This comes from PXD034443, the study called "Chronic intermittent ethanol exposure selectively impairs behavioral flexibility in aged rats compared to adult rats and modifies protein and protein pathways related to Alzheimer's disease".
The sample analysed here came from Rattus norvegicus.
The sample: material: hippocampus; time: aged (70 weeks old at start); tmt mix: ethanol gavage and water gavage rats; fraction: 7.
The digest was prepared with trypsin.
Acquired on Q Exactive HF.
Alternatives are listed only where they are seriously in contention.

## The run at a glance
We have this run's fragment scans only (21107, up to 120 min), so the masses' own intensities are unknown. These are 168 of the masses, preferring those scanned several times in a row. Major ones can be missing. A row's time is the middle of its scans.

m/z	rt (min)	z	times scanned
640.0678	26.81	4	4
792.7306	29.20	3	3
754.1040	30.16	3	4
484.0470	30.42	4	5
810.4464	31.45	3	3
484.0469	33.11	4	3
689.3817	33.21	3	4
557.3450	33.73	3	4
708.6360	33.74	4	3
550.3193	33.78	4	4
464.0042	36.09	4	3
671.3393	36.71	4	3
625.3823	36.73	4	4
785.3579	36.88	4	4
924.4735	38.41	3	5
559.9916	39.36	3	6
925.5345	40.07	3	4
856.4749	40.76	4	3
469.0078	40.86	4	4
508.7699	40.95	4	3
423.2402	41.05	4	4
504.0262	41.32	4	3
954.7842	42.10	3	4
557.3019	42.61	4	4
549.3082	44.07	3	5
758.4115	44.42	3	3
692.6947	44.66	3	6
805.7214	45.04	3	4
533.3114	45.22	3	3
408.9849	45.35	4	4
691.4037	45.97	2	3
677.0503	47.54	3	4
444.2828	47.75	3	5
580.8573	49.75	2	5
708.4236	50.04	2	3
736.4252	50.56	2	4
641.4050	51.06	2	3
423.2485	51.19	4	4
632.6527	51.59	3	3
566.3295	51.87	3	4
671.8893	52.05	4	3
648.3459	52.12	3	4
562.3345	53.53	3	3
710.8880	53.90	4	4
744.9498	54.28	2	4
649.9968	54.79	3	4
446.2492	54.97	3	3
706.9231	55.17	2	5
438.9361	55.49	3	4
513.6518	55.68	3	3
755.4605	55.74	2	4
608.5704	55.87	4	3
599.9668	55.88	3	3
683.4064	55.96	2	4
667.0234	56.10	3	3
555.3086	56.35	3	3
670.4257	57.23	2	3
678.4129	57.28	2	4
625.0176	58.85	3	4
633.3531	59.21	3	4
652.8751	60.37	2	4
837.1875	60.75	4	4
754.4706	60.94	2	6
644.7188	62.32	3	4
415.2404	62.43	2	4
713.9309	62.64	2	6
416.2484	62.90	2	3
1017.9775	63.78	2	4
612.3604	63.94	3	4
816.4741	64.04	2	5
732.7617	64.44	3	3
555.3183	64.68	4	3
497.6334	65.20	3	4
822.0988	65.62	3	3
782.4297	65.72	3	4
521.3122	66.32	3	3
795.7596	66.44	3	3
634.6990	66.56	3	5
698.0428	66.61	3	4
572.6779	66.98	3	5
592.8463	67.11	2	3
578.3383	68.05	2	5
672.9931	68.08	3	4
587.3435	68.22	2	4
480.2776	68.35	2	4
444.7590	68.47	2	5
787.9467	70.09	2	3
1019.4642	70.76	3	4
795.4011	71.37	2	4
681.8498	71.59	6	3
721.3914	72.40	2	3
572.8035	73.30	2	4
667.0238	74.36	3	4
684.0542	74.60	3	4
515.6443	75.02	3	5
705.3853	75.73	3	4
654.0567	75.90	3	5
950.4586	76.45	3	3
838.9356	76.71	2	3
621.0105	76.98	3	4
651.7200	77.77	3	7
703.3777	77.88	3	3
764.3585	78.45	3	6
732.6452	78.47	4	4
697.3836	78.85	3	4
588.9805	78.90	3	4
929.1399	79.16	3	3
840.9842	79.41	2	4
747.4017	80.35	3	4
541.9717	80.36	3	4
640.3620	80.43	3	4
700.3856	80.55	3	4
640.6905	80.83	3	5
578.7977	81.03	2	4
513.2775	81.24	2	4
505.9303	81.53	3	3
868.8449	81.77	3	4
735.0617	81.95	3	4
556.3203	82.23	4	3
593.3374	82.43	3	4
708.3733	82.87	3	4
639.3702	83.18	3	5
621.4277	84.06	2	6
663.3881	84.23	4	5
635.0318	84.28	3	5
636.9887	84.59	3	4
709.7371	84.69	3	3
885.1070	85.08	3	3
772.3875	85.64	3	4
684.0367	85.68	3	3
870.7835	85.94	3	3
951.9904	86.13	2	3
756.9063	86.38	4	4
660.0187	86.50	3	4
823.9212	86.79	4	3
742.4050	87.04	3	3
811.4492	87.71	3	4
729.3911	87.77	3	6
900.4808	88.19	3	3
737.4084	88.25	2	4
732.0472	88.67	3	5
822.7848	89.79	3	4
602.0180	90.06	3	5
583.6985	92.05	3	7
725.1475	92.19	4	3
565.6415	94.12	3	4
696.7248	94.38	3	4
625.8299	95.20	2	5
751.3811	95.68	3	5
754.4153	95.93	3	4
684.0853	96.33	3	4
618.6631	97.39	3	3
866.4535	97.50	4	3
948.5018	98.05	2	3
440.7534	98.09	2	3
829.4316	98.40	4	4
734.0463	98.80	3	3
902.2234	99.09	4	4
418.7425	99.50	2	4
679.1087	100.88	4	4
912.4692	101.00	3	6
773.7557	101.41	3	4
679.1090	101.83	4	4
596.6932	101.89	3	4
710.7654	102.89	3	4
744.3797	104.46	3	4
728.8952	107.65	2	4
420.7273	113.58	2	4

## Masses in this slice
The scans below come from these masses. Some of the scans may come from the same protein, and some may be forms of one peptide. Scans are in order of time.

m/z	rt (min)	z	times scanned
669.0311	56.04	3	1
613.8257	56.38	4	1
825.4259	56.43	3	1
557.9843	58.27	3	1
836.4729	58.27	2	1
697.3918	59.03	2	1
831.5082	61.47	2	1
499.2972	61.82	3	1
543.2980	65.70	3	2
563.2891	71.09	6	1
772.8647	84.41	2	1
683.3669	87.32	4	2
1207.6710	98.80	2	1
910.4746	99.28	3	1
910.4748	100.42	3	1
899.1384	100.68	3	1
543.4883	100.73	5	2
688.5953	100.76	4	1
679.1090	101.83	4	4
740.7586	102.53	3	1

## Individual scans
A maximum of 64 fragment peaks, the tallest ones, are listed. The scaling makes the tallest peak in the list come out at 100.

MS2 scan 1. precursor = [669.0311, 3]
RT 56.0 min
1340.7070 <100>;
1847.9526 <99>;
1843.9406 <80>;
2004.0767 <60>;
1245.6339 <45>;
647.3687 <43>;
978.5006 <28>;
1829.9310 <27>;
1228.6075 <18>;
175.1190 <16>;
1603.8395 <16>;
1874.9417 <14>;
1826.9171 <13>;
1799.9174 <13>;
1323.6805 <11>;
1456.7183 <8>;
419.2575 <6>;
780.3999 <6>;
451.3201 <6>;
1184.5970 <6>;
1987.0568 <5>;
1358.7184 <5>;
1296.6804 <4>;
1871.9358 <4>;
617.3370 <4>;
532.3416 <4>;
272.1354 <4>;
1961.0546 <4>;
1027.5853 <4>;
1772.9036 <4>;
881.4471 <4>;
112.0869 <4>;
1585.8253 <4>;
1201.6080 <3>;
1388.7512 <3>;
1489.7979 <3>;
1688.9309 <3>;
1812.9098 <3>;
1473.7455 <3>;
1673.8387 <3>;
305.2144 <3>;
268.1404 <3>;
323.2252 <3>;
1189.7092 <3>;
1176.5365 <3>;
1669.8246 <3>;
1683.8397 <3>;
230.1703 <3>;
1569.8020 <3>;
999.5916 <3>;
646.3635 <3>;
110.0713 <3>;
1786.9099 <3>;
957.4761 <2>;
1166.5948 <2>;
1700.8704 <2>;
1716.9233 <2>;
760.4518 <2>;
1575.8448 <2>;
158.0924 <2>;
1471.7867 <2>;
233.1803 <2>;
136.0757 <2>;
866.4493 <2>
Putative IDs:
- [TMTpro]-NLDIE[Dehydrated]RPTYTNLNR | fairly confident
Interpreted peaks: 1340.7070 -> y11-H2O, 1245.6339 -> y10, 647.3687 -> b3, 978.5006 -> y8, 1228.6075 -> y10-NH3, 175.1190 -> y1, 1603.8395 -> b11, 1456.7183 -> y12-NH3, 419.2575 -> b1, 780.3999 -> y6, 1358.7184 -> y11, 617.3370 -> y5, 532.3416 -> b2, 272.1354 -> y2-NH3, 1027.5853 -> b6, 881.4471 -> y7, 112.0869 -> Imm-R-NH3, 1585.8253 -> b11-H2O, 1388.7512 -> b9, 1489.7979 -> b10, 1688.9309 -> a12, 1473.7455 -> y12, 305.2144 -> cleaved tag, 268.1404 -> int. E[Dehydrated]R, 1569.8020 -> y13-NH3, 999.5916 -> a6, 1716.9233 -> b12, 760.4518 -> b4, 1575.8448 -> a11, 158.0924 -> y1-NH3, 1471.7867 -> b10-H2O, 136.0757 -> Imm-Y

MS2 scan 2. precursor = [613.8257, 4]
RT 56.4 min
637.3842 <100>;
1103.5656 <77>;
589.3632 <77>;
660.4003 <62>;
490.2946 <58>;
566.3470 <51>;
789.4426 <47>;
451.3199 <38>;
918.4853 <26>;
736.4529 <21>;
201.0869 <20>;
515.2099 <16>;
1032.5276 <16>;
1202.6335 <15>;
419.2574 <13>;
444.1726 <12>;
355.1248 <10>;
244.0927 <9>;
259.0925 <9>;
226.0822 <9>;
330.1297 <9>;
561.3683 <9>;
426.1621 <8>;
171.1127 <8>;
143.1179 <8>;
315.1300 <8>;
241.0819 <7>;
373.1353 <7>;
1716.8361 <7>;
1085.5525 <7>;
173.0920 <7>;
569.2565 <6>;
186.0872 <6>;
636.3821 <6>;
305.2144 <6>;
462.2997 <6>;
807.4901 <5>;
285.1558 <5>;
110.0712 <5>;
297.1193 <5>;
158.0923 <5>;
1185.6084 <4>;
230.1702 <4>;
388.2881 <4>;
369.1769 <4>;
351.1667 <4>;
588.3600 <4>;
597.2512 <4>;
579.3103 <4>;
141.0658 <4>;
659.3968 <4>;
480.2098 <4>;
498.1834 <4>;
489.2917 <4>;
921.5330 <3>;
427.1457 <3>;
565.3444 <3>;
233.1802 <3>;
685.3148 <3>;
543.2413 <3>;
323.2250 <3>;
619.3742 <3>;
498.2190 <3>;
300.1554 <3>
Putative IDs:
- [TMTpro]-NAVAEENAVAEENAVADK[TMTpro] | confident
Interpreted peaks: 637.3842 -> y3, 1103.5656 -> b8, 589.3632 -> b3, 660.4003 -> b4, 490.2946 -> b2, 566.3470 -> y2, 789.4426 -> b5, 451.3199 -> y1, 918.4853 -> b6, 736.4529 -> y4, 201.0869 -> int. AE, 1032.5276 -> b7, 1202.6335 -> b9, 419.2574 -> b1, 444.1726 -> int. AEEN, 355.1248 -> int. EEN-H2O, 244.0927 -> int. EN, 259.0925 -> int. EE, 226.0822 -> int. EN-H2O, 330.1297 -> int. AEE, 561.3683 -> a3, 171.1127 -> int. AV, 143.1179 -> int. AV-CO, 315.1300 -> int. ENA, 241.0819 -> int. EE-H2O, 373.1353 -> int. EEN, 1716.8361 -> b14, 1085.5525 -> b8-H2O, 173.0920 -> int. AE-CO, 186.0872 -> int. NA, 305.2144 -> cleaved tag, 462.2997 -> a2, 807.4901 -> y5, 285.1558 -> int. NAV, 297.1193 -> int. ENA-H2O, 158.0923 -> int. NA-CO, 1185.6084 -> b9-NH3, 921.5330 -> y6, 619.3742 -> y3-H2O, 300.1554 -> int. VAE

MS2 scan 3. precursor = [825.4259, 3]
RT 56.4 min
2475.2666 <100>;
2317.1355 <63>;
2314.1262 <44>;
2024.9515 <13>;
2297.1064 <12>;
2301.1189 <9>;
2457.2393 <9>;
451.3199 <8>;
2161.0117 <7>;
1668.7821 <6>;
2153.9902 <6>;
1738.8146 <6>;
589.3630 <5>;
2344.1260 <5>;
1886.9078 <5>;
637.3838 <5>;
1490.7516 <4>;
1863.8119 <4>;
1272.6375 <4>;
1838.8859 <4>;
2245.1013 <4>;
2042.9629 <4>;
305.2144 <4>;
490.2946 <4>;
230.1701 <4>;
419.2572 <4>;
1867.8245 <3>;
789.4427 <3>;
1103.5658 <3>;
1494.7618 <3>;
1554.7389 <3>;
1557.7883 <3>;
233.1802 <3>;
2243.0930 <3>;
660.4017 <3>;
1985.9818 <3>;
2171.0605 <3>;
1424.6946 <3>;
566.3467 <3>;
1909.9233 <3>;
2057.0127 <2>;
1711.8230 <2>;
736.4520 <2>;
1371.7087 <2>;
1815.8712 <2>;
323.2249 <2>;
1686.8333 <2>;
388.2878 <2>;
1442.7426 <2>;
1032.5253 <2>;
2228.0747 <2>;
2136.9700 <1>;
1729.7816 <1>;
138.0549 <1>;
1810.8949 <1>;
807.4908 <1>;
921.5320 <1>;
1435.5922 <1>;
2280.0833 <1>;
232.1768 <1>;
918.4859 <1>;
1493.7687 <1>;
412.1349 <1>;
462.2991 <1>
Relative to scan 2, the neutral mass is about 21.98 Da heavier. Shared peaks include scan 2's b7, b8, y1, y2, y3, y4, y5 and y6. Moved by the same mass: that scan's b14 to 1738.8146.
Putative IDs:
- [TMTpro]-NAVAEENAVAEENAVADK[TMTpro] plus a sodium ion in place of a proton (+21.982 Da), site not determined | fairly confident
Interpreted peaks: 451.3199 -> y1, 1738.8146 -> b14, 589.3630 -> b3, 637.3838 -> y3, 1272.6375 -> y9, 305.2144 -> cleaved tag, 490.2946 -> b2, 419.2572 -> b1, 789.4427 -> b5, 1103.5658 -> b8, 660.4017 -> b4, 1424.6946 -> b11, 566.3467 -> y2, 736.4520 -> y4, 1371.7087 -> y10, 1442.7426 -> y11, 1032.5253 -> b7, 807.4908 -> y5, 921.5320 -> y6, 918.4859 -> b6, 462.2991 -> a2

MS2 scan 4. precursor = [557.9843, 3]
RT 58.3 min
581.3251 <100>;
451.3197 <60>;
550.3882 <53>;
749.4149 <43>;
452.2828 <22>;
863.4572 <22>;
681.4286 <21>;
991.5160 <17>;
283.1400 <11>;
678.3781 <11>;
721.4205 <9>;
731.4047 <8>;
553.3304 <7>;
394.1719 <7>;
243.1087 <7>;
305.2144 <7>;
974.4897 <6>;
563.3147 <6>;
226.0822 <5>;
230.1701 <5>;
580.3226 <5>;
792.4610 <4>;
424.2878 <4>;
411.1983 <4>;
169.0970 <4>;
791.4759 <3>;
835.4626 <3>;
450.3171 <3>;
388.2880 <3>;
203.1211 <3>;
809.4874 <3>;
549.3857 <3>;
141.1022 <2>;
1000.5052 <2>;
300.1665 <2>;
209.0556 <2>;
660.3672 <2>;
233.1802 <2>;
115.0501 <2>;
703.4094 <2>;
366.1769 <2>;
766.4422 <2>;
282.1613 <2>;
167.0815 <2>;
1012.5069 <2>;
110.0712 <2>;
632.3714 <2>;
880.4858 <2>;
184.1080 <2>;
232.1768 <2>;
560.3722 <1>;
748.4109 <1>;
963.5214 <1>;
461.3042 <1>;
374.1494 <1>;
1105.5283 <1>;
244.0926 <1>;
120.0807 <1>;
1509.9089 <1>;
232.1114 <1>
Putative IDs:
- [TMTpro]-FEPANQMVK[TMTpro] | confident
Interpreted peaks: 581.3251 -> b2, 451.3197 -> y1, 550.3882 -> y2, 749.4149 -> b4, 452.2828 -> b1, 863.4572 -> b5, 681.4286 -> y3, 991.5160 -> b6, 283.1400 -> int. PAN, 678.3781 -> b3, 721.4205 -> a4, 731.4047 -> b4-H2O, 553.3304 -> a2, 243.1087 -> int. NQ, 305.2144 -> cleaved tag, 974.4897 -> b6-NH3, 563.3147 -> b2-H2O, 792.4610 -> y4-NH3, 424.2878 -> a1, 411.1983 -> int. PANQ, 169.0970 -> int. PA, 791.4759 -> y4-H2O, 835.4626 -> a5, 809.4874 -> y4, 141.1022 -> int. PA-CO, 660.3672 -> b3-H2O, 963.5214 -> a6, 374.1494 -> int. NQM, 1105.5283 -> b7-NH3, 120.0807 -> Imm-F

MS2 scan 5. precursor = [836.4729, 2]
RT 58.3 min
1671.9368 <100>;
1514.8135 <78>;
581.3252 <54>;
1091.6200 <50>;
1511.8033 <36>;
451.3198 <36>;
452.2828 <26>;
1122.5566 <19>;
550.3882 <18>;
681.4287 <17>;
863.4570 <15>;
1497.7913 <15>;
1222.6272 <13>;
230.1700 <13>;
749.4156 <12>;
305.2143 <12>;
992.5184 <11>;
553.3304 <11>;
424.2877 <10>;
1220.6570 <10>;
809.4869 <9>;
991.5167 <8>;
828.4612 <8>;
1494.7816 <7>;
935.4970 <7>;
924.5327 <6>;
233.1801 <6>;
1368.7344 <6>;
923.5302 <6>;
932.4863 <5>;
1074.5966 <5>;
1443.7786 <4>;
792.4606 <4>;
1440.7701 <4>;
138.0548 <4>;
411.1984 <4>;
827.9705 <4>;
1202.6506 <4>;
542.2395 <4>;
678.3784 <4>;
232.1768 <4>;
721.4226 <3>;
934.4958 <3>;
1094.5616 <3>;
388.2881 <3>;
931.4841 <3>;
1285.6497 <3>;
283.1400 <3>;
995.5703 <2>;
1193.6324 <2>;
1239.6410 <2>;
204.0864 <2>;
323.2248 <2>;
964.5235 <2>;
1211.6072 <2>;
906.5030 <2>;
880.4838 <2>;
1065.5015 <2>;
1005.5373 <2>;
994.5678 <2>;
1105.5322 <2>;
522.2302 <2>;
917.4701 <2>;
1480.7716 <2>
The same neutral mass as scan 4, at another charge and at about the same time. Shared peaks include that scan's b3, b4, b5, b6, y1, y2, y3 and y4.
Putative IDs:
- [TMTpro]-FEPANQMVK[TMTpro] | confident
Interpreted peaks: 1671.9368 -> precursor, 581.3252 -> b2, 1091.6200 -> y7, 451.3198 -> y1, 452.2828 -> b1, 1122.5566 -> b7, 550.3882 -> y2, 681.4287 -> y3, 863.4570 -> b5, 749.4156 -> b4, 305.2143 -> cleaved tag, 553.3304 -> a2, 424.2877 -> a1, 1220.6570 -> y8, 809.4869 -> y4, 991.5167 -> b6, 924.5327 -> y5 M+1, 923.5302 -> y5, 1074.5966 -> y7-NH3, 792.4606 -> y4-NH3, 411.1984 -> int. PANQ, 1202.6506 -> y8-H2O, 542.2395 -> int. PANQM, 678.3784 -> b3, 721.4226 -> a4, 1094.5616 -> a7, 283.1400 -> int. PAN, 906.5030 -> y5-NH3, 994.5678 -> y6, 1105.5322 -> b7-NH3

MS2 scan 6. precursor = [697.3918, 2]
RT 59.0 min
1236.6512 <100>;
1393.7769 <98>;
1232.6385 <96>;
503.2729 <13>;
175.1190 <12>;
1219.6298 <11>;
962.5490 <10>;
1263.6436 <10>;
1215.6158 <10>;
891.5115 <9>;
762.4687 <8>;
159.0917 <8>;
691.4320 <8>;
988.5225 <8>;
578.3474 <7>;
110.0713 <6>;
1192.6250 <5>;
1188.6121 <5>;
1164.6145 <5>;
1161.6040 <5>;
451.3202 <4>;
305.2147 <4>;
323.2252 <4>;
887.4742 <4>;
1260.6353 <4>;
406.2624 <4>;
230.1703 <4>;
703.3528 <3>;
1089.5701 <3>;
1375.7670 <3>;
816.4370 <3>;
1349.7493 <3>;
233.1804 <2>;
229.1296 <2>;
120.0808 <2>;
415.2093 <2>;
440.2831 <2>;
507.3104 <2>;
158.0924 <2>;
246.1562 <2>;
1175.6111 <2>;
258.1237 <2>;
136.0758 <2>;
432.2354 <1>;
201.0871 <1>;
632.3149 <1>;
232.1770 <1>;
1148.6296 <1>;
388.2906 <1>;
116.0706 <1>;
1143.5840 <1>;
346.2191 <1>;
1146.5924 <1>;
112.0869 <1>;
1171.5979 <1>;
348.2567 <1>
Putative IDs:
- [TMTpro]-TTAIAEAWAR | confident
Interpreted peaks: 1393.7769 -> precursor, 503.2729 -> y4, 175.1190 -> y1, 962.5490 -> b7, 891.5115 -> b6, 762.4687 -> b5, 159.0917 -> Imm-W, 691.4320 -> b4, 988.5225 -> y9, 578.3474 -> b3, 305.2147 -> cleaved tag, 887.4742 -> y8, 406.2624 -> b1, 703.3528 -> y6, 816.4370 -> y7, 229.1296 -> y2-NH3, 415.2093 -> y3-NH3, 507.3104 -> b2, 158.0924 -> y1-NH3, 246.1562 -> y2, 432.2354 -> y3, 632.3149 -> y5, 1148.6296 -> b8, 112.0869 -> Imm-R-NH3

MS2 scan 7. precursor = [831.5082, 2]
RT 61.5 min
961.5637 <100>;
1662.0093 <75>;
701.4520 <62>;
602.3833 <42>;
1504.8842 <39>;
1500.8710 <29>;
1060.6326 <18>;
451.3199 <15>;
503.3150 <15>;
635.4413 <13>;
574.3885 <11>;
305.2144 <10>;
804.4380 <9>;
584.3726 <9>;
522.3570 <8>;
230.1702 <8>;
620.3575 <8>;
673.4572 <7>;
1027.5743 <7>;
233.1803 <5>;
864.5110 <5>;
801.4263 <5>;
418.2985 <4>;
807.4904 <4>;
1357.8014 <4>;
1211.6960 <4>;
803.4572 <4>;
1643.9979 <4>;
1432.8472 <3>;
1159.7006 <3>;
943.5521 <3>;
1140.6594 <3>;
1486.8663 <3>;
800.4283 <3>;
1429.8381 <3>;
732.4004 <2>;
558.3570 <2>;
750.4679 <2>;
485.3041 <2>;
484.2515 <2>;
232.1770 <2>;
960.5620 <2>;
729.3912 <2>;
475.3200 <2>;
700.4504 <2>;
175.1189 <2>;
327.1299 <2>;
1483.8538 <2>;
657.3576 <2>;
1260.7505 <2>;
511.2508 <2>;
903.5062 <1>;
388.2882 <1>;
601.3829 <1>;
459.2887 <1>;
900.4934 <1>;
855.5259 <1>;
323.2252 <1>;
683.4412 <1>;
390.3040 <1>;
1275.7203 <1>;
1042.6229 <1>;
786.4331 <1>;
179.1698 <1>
Putative IDs:
- [TMTpro]-PTVVPGGDLAK[TMTpro] | confident
Interpreted peaks: 961.5637 -> y7, 1662.0093 -> precursor, 701.4520 -> b4, 602.3833 -> b3, 1060.6326 -> y8, 451.3199 -> y1, 503.3150 -> b2, 635.4413 -> y3, 574.3885 -> a3, 305.2144 -> cleaved tag, 584.3726 -> b3-H2O, 522.3570 -> y2, 673.4572 -> a4, 1027.5743 -> b8, 864.5110 -> y6, 807.4904 -> y5, 1211.6960 -> b10, 1159.7006 -> y9, 943.5521 -> y7-H2O, 1140.6594 -> b9, 750.4679 -> y4, 485.3041 -> b2-H2O, 475.3200 -> a2, 327.1299 -> int. PGGD, 1260.7505 -> y10, 511.2508 -> int. PGGDLA, 855.5259 -> b6, 683.4412 -> b4-H2O, 1042.6229 -> y8-H2O

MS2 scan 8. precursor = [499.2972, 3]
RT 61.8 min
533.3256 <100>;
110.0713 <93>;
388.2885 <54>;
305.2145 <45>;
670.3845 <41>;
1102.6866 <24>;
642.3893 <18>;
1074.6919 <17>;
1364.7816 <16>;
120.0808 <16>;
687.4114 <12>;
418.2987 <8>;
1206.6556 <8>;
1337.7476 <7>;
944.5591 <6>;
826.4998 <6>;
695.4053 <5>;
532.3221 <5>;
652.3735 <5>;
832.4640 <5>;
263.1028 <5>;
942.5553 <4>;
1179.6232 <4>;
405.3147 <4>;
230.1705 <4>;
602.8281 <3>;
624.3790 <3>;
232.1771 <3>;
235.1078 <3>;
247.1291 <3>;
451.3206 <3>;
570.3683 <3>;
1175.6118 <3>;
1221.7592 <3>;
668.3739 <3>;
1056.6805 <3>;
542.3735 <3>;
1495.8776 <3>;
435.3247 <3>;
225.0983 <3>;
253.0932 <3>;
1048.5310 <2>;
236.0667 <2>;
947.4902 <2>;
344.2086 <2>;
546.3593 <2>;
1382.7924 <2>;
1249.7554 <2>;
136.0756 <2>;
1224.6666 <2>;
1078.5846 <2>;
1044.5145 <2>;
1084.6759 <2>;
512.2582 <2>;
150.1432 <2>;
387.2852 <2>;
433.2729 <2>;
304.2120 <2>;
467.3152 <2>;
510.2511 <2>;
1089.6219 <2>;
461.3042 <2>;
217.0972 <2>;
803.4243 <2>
Putative IDs:
- [TMTpro]-LDHK[TMTpro]FDL | fairly confident
Interpreted peaks: 533.3256 -> b2, 110.0713 -> Imm-H, 305.2145 -> cleaved tag, 670.3845 -> b3, 1102.6866 -> b4, 642.3893 -> a3, 1074.6919 -> a4, 1364.7816 -> b6, 120.0808 -> Imm-F, 418.2987 -> b1, 826.4998 -> y4, 695.4053 -> int. K[TMTpro]FD, 652.3735 -> b3-H2O, 832.4640 -> int. DHK[TMTpro]F, 263.1028 -> int. FD, 235.1078 -> int. FD-CO, 247.1291 -> y2, 570.3683 -> int. HK[TMTpro], 1221.7592 -> a5, 542.3735 -> int. HK[TMTpro]-CO, 1495.8776 -> precursor, 225.0983 -> int. DH-CO, 253.0932 -> int. DH, 1249.7554 -> b5, 1078.5846 -> y6, 1084.6759 -> b4-H2O

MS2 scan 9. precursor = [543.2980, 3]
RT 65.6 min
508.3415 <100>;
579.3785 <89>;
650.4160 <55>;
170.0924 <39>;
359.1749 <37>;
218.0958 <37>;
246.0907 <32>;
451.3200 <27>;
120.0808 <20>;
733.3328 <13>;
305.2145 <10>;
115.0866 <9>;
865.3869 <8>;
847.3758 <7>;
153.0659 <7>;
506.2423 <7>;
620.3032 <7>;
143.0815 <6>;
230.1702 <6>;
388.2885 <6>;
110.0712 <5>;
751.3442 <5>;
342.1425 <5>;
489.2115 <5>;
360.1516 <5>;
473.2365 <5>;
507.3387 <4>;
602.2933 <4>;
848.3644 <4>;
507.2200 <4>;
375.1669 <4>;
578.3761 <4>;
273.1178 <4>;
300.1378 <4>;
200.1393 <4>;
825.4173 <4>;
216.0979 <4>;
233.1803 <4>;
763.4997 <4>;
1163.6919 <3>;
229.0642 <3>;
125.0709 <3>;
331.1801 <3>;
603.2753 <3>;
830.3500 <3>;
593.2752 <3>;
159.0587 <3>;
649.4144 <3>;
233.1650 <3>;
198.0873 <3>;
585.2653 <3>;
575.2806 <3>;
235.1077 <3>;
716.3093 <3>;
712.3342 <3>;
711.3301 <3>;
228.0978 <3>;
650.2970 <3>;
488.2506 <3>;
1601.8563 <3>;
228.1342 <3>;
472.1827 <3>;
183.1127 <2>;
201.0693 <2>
Putative IDs: unidentified

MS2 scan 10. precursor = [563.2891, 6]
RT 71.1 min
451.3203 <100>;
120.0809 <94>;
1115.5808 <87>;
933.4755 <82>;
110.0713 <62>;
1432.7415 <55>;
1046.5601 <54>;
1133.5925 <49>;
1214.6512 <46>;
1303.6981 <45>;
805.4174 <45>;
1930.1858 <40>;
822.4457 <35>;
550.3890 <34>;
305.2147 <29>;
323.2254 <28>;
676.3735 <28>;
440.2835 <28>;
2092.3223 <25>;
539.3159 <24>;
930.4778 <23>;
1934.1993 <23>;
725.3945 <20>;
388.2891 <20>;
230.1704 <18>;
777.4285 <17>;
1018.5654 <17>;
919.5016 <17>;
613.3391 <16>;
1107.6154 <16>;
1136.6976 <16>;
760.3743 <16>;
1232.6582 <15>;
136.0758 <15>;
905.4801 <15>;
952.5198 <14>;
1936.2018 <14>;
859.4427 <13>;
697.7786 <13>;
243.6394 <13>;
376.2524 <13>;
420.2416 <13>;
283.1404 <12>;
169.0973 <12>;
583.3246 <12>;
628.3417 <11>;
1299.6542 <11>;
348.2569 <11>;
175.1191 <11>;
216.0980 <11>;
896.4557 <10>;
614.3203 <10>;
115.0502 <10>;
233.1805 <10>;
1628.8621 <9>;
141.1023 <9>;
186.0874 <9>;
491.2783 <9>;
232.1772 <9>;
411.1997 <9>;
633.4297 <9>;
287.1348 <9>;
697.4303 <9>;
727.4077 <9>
Putative IDs:
- [TMTpro]-AYHEQLSVAEITNAC[Carbamidomethyl]FEPANQM[Oxidation]VK[TMTpro] | confident
Interpreted peaks: 451.3203 -> y1, 120.0809 -> Imm-F, 1115.5808 -> b7-H2O, 933.4755 -> b5, 110.0713 -> Imm-H, 1432.7415 -> b10, 1046.5601 -> b6, 1133.5925 -> b7, 1214.6512 -> b8-H2O, 1303.6981 -> b9, 805.4174 -> b4, 550.3890 -> y2, 305.2147 -> cleaved tag, 676.3735 -> b3, 539.3159 -> b2, 1018.5654 -> a6, 1107.6154 -> y7, 1232.6582 -> b8, 136.0758 -> Imm-Y, 905.4801 -> a5, 376.2524 -> b1, 283.1404 -> int. PAN, 169.0973 -> int. PA, 348.2569 -> a1, 216.0980 -> int. TN, 1628.8621 -> b12-H2O, 141.1023 -> int. PA-CO, 186.0874 -> int. NA, 411.1997 -> int. PANQ, 633.4297 -> y3-CH4SO, 287.1348 -> int. TNA, 697.4303 -> y3

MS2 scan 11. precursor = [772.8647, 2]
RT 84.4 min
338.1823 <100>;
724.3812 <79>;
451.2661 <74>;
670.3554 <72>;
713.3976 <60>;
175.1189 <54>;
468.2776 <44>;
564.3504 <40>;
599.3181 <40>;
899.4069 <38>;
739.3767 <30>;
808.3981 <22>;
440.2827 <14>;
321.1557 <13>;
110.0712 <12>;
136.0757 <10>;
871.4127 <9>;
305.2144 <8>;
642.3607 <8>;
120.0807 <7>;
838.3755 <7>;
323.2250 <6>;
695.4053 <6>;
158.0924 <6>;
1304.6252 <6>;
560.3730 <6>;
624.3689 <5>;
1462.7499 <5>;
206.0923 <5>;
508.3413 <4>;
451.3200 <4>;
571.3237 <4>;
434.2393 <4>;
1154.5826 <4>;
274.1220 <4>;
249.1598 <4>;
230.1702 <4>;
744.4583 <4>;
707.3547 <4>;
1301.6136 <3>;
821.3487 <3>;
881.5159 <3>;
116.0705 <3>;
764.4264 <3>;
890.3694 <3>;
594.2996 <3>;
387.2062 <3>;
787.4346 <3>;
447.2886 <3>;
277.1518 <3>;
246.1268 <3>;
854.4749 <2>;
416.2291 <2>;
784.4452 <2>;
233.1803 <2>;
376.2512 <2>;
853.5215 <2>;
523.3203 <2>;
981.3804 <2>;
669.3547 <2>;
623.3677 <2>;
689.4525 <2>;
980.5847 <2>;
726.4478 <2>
Putative IDs:
- [TMTpro]-YMAC[Trioxidation]C[Carbamidomethyl]LLYR | fairly confident
Interpreted peaks: 338.1823 -> y2, 724.3812 -> y5, 451.2661 -> y3, 670.3554 -> b3, 175.1189 -> y1, 468.2776 -> b1, 564.3504 -> y4, 599.3181 -> b2, 440.2827 -> a1, 321.1557 -> y2-NH3, 136.0757 -> Imm-Y, 305.2144 -> cleaved tag, 642.3607 -> a3, 158.0924 -> y1-NH3, 571.3237 -> a2, 434.2393 -> y3-NH3, 274.1220 -> int. C[Carbamidomethyl]L, 707.3547 -> y5-NH3, 821.3487 -> b4, 387.2062 -> int. C[Carbamidomethyl]LL, 246.1268 -> int. C[Carbamidomethyl]L-CO, 981.3804 -> b5

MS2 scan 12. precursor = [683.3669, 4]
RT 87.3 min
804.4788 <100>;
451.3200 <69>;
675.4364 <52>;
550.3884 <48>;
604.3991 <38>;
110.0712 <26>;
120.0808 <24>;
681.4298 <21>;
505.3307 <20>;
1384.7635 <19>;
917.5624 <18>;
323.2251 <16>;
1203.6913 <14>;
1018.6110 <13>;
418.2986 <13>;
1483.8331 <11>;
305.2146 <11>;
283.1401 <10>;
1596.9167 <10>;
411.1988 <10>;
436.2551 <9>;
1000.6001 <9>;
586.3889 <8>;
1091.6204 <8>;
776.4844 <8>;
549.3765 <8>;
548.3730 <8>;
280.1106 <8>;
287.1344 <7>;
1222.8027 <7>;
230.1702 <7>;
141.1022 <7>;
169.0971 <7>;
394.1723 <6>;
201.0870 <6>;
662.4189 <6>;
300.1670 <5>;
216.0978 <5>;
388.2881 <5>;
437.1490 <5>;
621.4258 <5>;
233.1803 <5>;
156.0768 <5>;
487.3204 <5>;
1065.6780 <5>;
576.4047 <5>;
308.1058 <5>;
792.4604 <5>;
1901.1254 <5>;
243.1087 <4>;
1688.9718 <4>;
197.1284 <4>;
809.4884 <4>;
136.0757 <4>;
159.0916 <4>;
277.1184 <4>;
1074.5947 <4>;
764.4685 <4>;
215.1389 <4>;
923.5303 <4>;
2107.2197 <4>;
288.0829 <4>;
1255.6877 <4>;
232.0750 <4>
Against scan 5, this peptide measures about 1058.51 Da heavier. The peaks in common include that scan's y1, y2, y3, y4, y5 and y7.
Putative IDs:
- [TMTpro]-LSVAEITNAC[Carbamidomethyl]FEPANQMVK[TMTpro] | confident
Interpreted peaks: 804.4788 -> b5, 451.3200 -> y1, 675.4364 -> b4, 550.3884 -> y2, 604.3991 -> b3, 120.0808 -> Imm-F, 681.4298 -> y3, 505.3307 -> b2, 917.5624 -> b6, 1203.6913 -> b9, 1018.6110 -> b7, 418.2986 -> b1, 305.2146 -> cleaved tag, 283.1401 -> int. PAN, 411.1988 -> int. PANQ, 1000.6001 -> b7-H2O, 586.3889 -> b3-H2O, 1091.6204 -> y7, 776.4844 -> a5, 280.1106 -> int. C[Carbamidomethyl]F-CO, 287.1344 -> int. TNA, 141.1022 -> int. PA-CO, 169.0971 -> int. PA, 201.0870 -> int. AE, 216.0978 -> int. TN, 437.1490 -> int. C[Carbamidomethyl]FE, 487.3204 -> b2-H2O, 576.4047 -> a3, 308.1058 -> int. C[Carbamidomethyl]F, 792.4604 -> y4-NH3, 243.1087 -> int. NQ, 197.1284 -> int. IT-H2O, 809.4884 -> y4, 277.1184 -> int. FE, 1074.5947 -> y7-NH3, 215.1389 -> int. IT, 923.5303 -> y5, 232.0750 -> int. AC[Carbamidomethyl]

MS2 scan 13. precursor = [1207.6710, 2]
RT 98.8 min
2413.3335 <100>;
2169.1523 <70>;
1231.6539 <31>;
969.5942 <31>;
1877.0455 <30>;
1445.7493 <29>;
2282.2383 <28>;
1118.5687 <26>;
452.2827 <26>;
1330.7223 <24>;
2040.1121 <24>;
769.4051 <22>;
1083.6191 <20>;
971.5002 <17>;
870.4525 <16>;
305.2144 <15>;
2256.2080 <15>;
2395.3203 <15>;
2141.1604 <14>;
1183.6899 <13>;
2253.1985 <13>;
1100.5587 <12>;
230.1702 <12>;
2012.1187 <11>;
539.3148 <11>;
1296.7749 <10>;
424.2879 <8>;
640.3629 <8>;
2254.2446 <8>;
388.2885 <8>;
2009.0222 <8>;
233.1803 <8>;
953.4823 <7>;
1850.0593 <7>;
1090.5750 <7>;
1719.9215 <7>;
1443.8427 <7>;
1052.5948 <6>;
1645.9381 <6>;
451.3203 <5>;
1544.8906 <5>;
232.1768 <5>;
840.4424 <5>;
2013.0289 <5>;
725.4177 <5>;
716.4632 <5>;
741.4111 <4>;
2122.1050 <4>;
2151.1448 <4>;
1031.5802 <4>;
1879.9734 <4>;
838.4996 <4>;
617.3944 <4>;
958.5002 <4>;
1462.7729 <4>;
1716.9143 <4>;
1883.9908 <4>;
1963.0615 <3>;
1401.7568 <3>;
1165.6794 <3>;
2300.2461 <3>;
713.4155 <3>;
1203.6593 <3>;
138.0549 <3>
Putative IDs:
- [TMTpro]-FSTETTFLVDK[TMTpro]YEIL | confident
Interpreted peaks: 1231.6539 -> b8, 969.5942 -> y5, 1445.7493 -> b10, 1118.5687 -> b7, 452.2827 -> b1, 1330.7223 -> b9, 769.4051 -> b4, 971.5002 -> b6, 870.4525 -> b5, 305.2144 -> cleaved tag, 1183.6899 -> y7, 1100.5587 -> b7-H2O, 539.3148 -> b2, 1296.7749 -> y8, 424.2879 -> a1, 640.3629 -> b3, 953.4823 -> b6-H2O, 1090.5750 -> a7, 1443.8427 -> y9, 1645.9381 -> y11, 1544.8906 -> y10, 840.4424 -> int. DK[TMTpro]YE, 725.4177 -> int. K[TMTpro]YE, 741.4111 -> a4, 838.4996 -> int. K[TMTpro]YEI, 1963.0615 -> y14, 1165.6794 -> y7-H2O, 713.4155 -> y9-H2O++, 1203.6593 -> a8

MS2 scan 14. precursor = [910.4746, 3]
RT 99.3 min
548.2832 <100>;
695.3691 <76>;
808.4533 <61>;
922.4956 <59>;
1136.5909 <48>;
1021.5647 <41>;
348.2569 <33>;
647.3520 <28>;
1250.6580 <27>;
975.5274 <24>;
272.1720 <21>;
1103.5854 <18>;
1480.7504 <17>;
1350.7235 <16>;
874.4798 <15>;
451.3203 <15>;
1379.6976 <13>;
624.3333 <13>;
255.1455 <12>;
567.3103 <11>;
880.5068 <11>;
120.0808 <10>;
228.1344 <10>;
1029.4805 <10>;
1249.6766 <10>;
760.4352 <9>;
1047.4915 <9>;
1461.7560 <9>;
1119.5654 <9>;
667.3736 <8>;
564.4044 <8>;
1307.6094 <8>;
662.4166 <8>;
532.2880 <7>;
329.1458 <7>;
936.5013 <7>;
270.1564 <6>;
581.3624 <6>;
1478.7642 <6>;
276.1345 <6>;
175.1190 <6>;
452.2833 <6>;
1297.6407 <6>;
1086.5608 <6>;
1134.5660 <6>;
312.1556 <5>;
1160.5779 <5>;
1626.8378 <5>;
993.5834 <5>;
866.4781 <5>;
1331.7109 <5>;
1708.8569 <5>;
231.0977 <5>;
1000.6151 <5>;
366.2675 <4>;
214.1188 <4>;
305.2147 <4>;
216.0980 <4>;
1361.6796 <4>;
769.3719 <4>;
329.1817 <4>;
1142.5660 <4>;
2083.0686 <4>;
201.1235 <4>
Putative IDs:
- [TMTpro]-FDGALNVDLTEFQTNLVP[Oxidation]YPR | leaning
Interpreted peaks: 548.2832 -> y4, 695.3691 -> b4, 808.4533 -> b5, 922.4956 -> b6, 1136.5909 -> b8, 1021.5647 -> b7, 647.3520 -> y5, 1250.6580 -> y10, 975.5274 -> y8, 272.1720 -> y2, 1103.5854 -> y9, 1480.7504 -> y12, 1350.7235 -> b10, 874.4798 -> y7, 1379.6976 -> y11, 624.3333 -> b3, 255.1455 -> y2-NH3, 567.3103 -> b2, 120.0808 -> Imm-F, 228.1344 -> int. LN, 1249.6766 -> b9, 760.4352 -> y6, 1461.7560 -> b11-H2O, 1119.5654 -> b8-NH3, 667.3736 -> a4, 329.1458 -> int. NVD, 276.1345 -> int. FQ, 175.1190 -> y1, 452.2833 -> b1, 1086.5608 -> y9-NH3, 1626.8378 -> b12, 1708.8569 -> y14, 231.0977 -> int. TE, 214.1188 -> int. NV, 305.2147 -> cleaved tag, 216.0980 -> int. TN, 1361.6796 -> y11-H2O, 329.1817 -> int. TNL, 2083.0686 -> b16

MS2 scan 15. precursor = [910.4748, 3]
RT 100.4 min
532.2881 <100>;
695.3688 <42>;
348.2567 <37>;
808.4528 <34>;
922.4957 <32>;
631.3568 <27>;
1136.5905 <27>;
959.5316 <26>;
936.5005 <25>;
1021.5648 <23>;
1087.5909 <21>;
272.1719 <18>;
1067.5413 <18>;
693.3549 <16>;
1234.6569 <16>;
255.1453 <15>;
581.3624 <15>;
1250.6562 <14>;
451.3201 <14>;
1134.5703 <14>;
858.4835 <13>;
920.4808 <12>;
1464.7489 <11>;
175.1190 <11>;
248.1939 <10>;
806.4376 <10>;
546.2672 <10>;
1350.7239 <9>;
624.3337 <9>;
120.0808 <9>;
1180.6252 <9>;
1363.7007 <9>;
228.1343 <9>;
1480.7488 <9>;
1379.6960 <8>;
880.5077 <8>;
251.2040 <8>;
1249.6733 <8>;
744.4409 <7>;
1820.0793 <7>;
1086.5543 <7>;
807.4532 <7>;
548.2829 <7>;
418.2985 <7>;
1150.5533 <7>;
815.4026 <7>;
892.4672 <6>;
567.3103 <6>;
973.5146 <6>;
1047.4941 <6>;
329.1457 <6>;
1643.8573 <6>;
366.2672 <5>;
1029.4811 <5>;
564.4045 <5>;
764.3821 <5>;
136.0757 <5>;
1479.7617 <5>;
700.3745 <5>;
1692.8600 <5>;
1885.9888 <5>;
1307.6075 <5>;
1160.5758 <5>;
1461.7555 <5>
Putative IDs: unidentified

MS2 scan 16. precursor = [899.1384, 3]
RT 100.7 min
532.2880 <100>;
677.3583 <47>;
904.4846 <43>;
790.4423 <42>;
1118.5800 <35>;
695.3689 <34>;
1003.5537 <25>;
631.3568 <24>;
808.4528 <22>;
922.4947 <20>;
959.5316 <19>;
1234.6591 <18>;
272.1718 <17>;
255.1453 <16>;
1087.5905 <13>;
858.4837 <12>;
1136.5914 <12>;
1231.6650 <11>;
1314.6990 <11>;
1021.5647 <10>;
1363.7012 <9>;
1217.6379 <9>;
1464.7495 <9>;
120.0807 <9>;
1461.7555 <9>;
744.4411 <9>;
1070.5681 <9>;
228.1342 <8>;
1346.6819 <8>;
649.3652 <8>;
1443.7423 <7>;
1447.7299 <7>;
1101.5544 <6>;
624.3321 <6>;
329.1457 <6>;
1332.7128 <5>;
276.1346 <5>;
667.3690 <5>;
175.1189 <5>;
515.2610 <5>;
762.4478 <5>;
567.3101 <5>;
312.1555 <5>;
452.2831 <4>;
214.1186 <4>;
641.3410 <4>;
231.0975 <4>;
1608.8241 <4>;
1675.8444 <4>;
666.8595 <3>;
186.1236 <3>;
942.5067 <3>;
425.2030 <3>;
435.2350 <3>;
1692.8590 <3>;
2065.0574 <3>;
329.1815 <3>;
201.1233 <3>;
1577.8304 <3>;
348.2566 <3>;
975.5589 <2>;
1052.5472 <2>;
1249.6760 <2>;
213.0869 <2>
Putative IDs: no reliable match

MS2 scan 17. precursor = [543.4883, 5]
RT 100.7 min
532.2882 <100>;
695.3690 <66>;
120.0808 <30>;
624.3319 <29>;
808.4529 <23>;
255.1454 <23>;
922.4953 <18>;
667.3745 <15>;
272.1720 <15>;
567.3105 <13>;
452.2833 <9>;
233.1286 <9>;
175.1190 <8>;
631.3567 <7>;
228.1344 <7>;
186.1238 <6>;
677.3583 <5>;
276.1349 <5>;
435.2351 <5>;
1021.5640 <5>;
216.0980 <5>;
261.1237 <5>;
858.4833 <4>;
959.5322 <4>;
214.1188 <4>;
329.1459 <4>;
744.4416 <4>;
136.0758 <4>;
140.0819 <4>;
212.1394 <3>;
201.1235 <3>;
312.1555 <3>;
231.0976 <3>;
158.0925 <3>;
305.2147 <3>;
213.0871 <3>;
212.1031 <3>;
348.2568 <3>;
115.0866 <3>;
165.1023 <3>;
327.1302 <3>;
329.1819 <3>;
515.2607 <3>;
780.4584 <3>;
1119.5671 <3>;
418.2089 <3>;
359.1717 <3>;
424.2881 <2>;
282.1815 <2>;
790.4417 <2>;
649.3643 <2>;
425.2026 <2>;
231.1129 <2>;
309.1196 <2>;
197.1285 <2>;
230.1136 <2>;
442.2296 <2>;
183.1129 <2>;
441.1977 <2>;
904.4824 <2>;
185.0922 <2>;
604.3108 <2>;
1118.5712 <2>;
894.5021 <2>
Putative IDs:
- [TMTpro]-FDGALNVDLTEFQTNLVPYPR | confident
Interpreted peaks: 532.2882 -> y4, 695.3690 -> b4, 120.0808 -> Imm-F, 624.3319 -> b3, 808.4529 -> b5, 255.1454 -> y2-NH3, 922.4953 -> b6, 667.3745 -> a4, 272.1720 -> y2, 567.3105 -> b2, 452.2833 -> b1, 233.1286 -> int. PY-CO, 175.1190 -> y1, 631.3567 -> y5, 228.1344 -> int. LN, 186.1238 -> int. NV-CO, 677.3583 -> b4-H2O, 276.1349 -> int. FQ, 435.2351 -> y3, 1021.5640 -> b7, 216.0980 -> int. TN, 261.1237 -> int. PY, 858.4833 -> y7, 959.5322 -> y8, 214.1188 -> int. NV, 329.1459 -> int. NVD, 744.4416 -> y6, 136.0758 -> Imm-Y, 231.0976 -> int. TE, 158.0925 -> y1-NH3, 305.2147 -> cleaved tag, 213.0871 -> int. TE-H2O, 212.1031 -> int. QT-H2O, 329.1819 -> int. TNL, 515.2607 -> y4-NH3, 780.4584 -> a5, 1119.5671 -> b8-NH3, 418.2089 -> y3-NH3, 424.2881 -> a1, 790.4417 -> b5-H2O, 197.1285 -> int. VP, 230.1136 -> int. QT, 442.2296 -> int. LNVD, 904.4824 -> b6-H2O, 1118.5712 -> b8-H2O, 894.5021 -> a6

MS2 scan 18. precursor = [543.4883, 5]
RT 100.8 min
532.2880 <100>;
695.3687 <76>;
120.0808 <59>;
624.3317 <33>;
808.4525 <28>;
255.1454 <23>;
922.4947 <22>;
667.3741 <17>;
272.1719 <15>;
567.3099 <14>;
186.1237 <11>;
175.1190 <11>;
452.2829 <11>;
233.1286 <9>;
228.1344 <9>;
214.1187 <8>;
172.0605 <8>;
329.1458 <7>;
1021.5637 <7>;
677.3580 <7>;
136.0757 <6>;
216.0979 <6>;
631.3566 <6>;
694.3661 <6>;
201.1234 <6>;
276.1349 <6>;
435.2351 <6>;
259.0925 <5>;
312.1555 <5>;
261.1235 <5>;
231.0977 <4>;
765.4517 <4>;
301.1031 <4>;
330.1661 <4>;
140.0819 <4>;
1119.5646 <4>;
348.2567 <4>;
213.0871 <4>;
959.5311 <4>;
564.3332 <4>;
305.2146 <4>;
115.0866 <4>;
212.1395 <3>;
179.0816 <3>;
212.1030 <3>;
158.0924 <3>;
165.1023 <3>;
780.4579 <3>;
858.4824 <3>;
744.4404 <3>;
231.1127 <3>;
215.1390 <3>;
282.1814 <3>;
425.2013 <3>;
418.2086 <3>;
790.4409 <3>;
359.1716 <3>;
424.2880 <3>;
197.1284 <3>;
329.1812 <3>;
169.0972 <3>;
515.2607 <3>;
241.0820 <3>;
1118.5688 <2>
Same precursor as scan 17 and at about the same time. Shared peaks include that scan's y1, y2, y3, y4, y5, y6, y7 and y8.
Putative IDs:
- [TMTpro]-FDGALNVDLTEFQTNLVPYPR | confident
Interpreted peaks: 532.2880 -> y4, 695.3687 -> b4, 120.0808 -> Imm-F, 624.3317 -> b3, 808.4525 -> b5, 255.1454 -> y2-NH3, 922.4947 -> b6, 667.3741 -> a4, 272.1719 -> y2, 567.3099 -> b2, 186.1237 -> int. NV-CO, 175.1190 -> y1, 452.2829 -> b1, 233.1286 -> int. PY-CO, 228.1344 -> int. LN, 214.1187 -> int. NV, 329.1458 -> int. NVD, 1021.5637 -> b7, 677.3580 -> b4-H2O, 136.0757 -> Imm-Y, 216.0979 -> int. TN, 631.3566 -> y5, 276.1349 -> int. FQ, 435.2351 -> y3, 312.1555 -> int. DLT-H2O, 261.1235 -> int. PY, 231.0977 -> int. TE, 330.1661 -> int. DLT, 1119.5646 -> b8-NH3, 213.0871 -> int. TE-H2O, 959.5311 -> y8, 305.2146 -> cleaved tag, 158.0924 -> y1-NH3, 780.4579 -> a5, 858.4824 -> y7, 744.4404 -> y6, 215.1390 -> int. LT, 418.2086 -> y3-NH3, 790.4409 -> b5-H2O, 424.2880 -> a1, 197.1284 -> int. VP, 329.1812 -> int. TNL, 515.2607 -> y4-NH3

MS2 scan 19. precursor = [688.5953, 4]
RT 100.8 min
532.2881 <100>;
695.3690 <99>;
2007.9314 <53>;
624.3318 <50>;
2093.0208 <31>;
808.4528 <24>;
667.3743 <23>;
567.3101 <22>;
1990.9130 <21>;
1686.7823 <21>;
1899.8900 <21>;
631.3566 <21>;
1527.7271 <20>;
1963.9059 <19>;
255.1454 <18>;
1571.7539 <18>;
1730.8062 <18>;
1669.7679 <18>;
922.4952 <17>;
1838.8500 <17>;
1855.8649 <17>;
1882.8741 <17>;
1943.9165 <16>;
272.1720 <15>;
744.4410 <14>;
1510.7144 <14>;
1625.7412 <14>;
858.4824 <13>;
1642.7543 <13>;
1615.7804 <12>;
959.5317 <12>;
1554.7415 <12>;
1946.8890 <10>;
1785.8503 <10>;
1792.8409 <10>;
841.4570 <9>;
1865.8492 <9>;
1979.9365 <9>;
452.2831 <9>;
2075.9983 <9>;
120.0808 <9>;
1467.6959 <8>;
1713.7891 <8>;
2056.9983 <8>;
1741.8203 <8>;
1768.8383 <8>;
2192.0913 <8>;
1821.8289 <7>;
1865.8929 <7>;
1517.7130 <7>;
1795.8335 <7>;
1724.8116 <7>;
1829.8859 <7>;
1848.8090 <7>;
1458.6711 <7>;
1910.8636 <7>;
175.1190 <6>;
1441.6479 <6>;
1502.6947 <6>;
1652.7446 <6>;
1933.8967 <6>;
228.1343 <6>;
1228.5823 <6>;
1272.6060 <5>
Against scan 17, this peptide measures about 37.95 Da heavier. Recurring here: scan 17's b6, y1, y2, y4, y5, y6, y7 and y8.
Putative IDs:
- [TMTpro]-FDGALNVDLTEFQTNLVPYPR with a calcium ion in place of two protons (+37.947 Da) (unlocalised) | fairly confident
Interpreted peaks: 532.2881 -> y4, 695.3690 -> b4, 2007.9314 -> b15, 624.3318 -> b3, 808.4528 -> b5, 667.3743 -> a4, 567.3101 -> b2, 1990.9130 -> b15-NH3, 631.3566 -> y5, 255.1454 -> y2-NH3, 1730.8062 -> y14, 922.4952 -> b6, 1943.9165 -> y16, 272.1720 -> y2, 744.4410 -> y6, 858.4824 -> y7, 1615.7804 -> y13, 959.5317 -> y8, 1792.8409 -> b13, 841.4570 -> y7-NH3, 1979.9365 -> a15, 452.2831 -> b1, 120.0808 -> Imm-F, 1713.7891 -> y14-NH3, 2056.9983 -> y17, 1517.7130 -> b11, 1829.8859 -> y15, 175.1190 -> y1, 1502.6947 -> y12, 228.1343 -> int. LN

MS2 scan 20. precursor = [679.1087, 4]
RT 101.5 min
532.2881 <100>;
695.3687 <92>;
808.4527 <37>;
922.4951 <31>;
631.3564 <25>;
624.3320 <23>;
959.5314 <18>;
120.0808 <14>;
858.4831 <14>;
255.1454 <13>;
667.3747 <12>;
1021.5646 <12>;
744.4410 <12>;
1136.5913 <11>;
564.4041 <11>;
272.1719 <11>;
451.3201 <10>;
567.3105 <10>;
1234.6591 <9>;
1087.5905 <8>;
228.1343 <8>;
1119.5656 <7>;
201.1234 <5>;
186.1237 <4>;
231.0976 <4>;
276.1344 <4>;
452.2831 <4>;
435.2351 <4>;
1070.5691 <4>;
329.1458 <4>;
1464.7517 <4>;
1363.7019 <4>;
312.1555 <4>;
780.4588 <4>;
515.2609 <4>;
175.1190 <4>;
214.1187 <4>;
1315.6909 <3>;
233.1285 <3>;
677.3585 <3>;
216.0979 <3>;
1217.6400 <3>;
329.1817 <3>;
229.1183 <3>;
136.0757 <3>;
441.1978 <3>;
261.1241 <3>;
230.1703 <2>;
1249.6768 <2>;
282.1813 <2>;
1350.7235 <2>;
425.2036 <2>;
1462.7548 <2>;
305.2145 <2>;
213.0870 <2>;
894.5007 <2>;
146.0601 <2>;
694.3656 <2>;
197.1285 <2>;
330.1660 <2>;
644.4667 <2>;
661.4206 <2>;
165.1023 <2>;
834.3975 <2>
The same neutral mass as scan 17, at another charge. Recurring here: that scan's y1, y2, y3, y4, y5, y6, y7 and y8.
Putative IDs:
- [TMTpro]-FDGALNVDLTEFQTNLVPYPR | confident
Interpreted peaks: 532.2881 -> y4, 695.3687 -> b4, 808.4527 -> b5, 922.4951 -> b6, 631.3564 -> y5, 624.3320 -> b3, 959.5314 -> y8, 120.0808 -> Imm-F, 858.4831 -> y7, 255.1454 -> y2-NH3, 667.3747 -> a4, 1021.5646 -> b7, 744.4410 -> y6, 1136.5913 -> b8, 272.1719 -> y2, 567.3105 -> b2, 1234.6591 -> y10, 1087.5905 -> y9, 228.1343 -> int. LN, 1119.5656 -> b8-NH3, 201.1234 -> int. DL-CO, 186.1237 -> int. NV-CO, 231.0976 -> int. TE, 276.1344 -> int. FQ, 452.2831 -> b1, 435.2351 -> y3, 1070.5691 -> y9-NH3, 329.1458 -> int. NVD, 1464.7517 -> y12, 1363.7019 -> y11, 312.1555 -> int. DLT-H2O, 780.4588 -> a5, 515.2609 -> y4-NH3, 175.1190 -> y1, 214.1187 -> int. NV, 233.1285 -> int. PY-CO, 677.3585 -> b4-H2O, 216.0979 -> int. TN, 1217.6400 -> y10-NH3, 329.1817 -> int. TNL, 229.1183 -> int. DL, 136.0757 -> Imm-Y, 261.1241 -> int. PY, 1249.6768 -> b9, 1350.7235 -> b10, 305.2145 -> cleaved tag, 213.0870 -> int. TE-H2O, 894.5007 -> a6, 197.1285 -> int. VP, 330.1660 -> int. DLT

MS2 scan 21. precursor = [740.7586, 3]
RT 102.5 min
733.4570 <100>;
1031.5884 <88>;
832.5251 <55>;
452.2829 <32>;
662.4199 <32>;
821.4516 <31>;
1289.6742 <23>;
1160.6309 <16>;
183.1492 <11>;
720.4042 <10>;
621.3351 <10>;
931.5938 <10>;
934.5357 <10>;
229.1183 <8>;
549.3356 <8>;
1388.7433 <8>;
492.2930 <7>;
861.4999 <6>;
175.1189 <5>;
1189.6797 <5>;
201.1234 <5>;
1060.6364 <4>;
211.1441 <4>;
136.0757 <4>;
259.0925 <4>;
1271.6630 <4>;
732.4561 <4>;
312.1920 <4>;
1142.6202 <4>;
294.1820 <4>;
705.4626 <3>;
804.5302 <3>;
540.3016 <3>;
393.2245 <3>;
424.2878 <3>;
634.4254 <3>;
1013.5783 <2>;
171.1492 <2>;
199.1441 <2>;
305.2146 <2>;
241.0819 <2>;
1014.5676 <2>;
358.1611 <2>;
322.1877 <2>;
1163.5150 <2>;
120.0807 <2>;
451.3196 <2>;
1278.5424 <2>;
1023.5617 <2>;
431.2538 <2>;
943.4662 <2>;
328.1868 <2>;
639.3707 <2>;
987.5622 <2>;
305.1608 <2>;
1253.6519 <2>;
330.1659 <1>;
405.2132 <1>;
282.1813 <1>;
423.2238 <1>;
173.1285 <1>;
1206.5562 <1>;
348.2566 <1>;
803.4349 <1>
Putative IDs:
- [TMTpro]-FPLAVVEEPITVEVAFR | confident
Interpreted peaks: 733.4570 -> b4, 1031.5884 -> y9, 832.5251 -> b5, 452.2829 -> b1, 662.4199 -> b3, 821.4516 -> y7, 1289.6742 -> y11, 1160.6309 -> y10, 183.1492 -> int. PL-CO, 720.4042 -> y6, 621.3351 -> y5, 931.5938 -> b6, 934.5357 -> y8, 229.1183 -> int. VE, 549.3356 -> b2, 1388.7433 -> y12, 492.2930 -> y4, 175.1189 -> y1, 1189.6797 -> b8, 201.1234 -> int. TV, 1060.6364 -> b7, 211.1441 -> int. PL, 259.0925 -> int. EE, 1271.6630 -> y11-H2O, 312.1920 -> int. PIT, 1142.6202 -> y10-H2O, 294.1820 -> int. PIT-H2O, 705.4626 -> a4, 804.5302 -> a5, 540.3016 -> int. PITVE, 393.2245 -> y3, 424.2878 -> a1, 634.4254 -> a3, 1013.5783 -> y9-H2O, 171.1492 -> int. VV-CO, 199.1441 -> int. VV, 305.2146 -> cleaved tag, 241.0819 -> int. EE-H2O, 1014.5676 -> y9-NH3, 358.1611 -> int. VEE, 322.1877 -> y2, 120.0807 -> Imm-F, 328.1868 -> int. VVE, 639.3707 -> int. PITVEV, 305.1608 -> y2-NH3, 330.1659 -> int. TVE, 282.1813 -> int. PLA, 173.1285 -> int. TV-CO, 803.4349 -> y7-H2O

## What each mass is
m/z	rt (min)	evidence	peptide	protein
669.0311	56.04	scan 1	[TMTpro]-NLDIE[Dehydrated]RPTYTNLNR	Tuba1a (or a close relative)
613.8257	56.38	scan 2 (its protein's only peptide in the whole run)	[TMTpro]-NAVAEENAVAEENAVADK[TMTpro]	Zwint (rests on one peptide)
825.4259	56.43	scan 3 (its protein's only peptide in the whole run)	[TMTpro]-NAVAEENAVAEENAVADK[TMTpro] and a sodium ion in place of a proton (+21.982 Da), position not fixed by the fragments	Zwint (rests on one peptide)
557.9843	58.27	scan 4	[TMTpro]-FEPANQMVK[TMTpro]	Tuba1a (or a close relative)
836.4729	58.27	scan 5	[TMTpro]-FEPANQMVK[TMTpro]	Tuba1a (or a close relative)
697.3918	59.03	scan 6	[TMTpro]-TTAIAEAWAR	Tuba1a (or a close relative)
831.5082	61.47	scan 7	[TMTpro]-PTVVPGGDLAK[TMTpro]	Tuba1a (or a close relative)
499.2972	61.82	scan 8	[TMTpro]-LDHK[TMTpro]FDL	Tuba1a (or a close relative)
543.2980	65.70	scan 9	not assigned	-
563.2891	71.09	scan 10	[TMTpro]-AYHEQLSVAEITNAC[Carbamidomethyl]FEPANQM[Oxidation]VK[TMTpro]	Tuba1a (or a close relative)
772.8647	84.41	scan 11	[TMTpro]-YMAC[Trioxidation]C[Carbamidomethyl]LLYR	Tuba1a (or a close relative)
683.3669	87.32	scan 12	[TMTpro]-LSVAEITNAC[Carbamidomethyl]FEPANQMVK[TMTpro]	Tuba1a (or a close relative)
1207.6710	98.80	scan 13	[TMTpro]-FSTETTFLVDK[TMTpro]YEIL	Arcn1
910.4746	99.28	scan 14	[TMTpro]-FDGALNVDLTEFQTNLVP[Oxidation]YPR (uncertain)	Tuba1a (or a close relative), if the peptide is right
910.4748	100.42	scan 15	not assigned	-
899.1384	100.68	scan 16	not assigned	-
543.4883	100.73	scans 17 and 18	[TMTpro]-FDGALNVDLTEFQTNLVPYPR	Tuba1a (or a close relative)
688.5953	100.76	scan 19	[TMTpro]-FDGALNVDLTEFQTNLVPYPR, carrying a calcium ion in place of two protons (+37.947 Da) at an undetermined site	Tuba1a (or a close relative)
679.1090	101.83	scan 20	[TMTpro]-FDGALNVDLTEFQTNLVPYPR	Tuba1a (or a close relative)
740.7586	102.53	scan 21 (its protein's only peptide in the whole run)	[TMTpro]-FPLAVVEEPITVEVAFR	Trappc8 (rests on one peptide)

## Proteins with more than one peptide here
- Scans 1, 4, 5, 6, 7, 8, 10, 11, 12, 17, 18, 19 and 20: 9 peptides of Tubulin alpha-1A chain (Tuba1a, P68370). These scans cover residues 216-229, 244-264, 281-304, 312-320, 360-370 and 381-397 of its 451 residues. Each could also come from a close relative. Scan 14 may belong here too.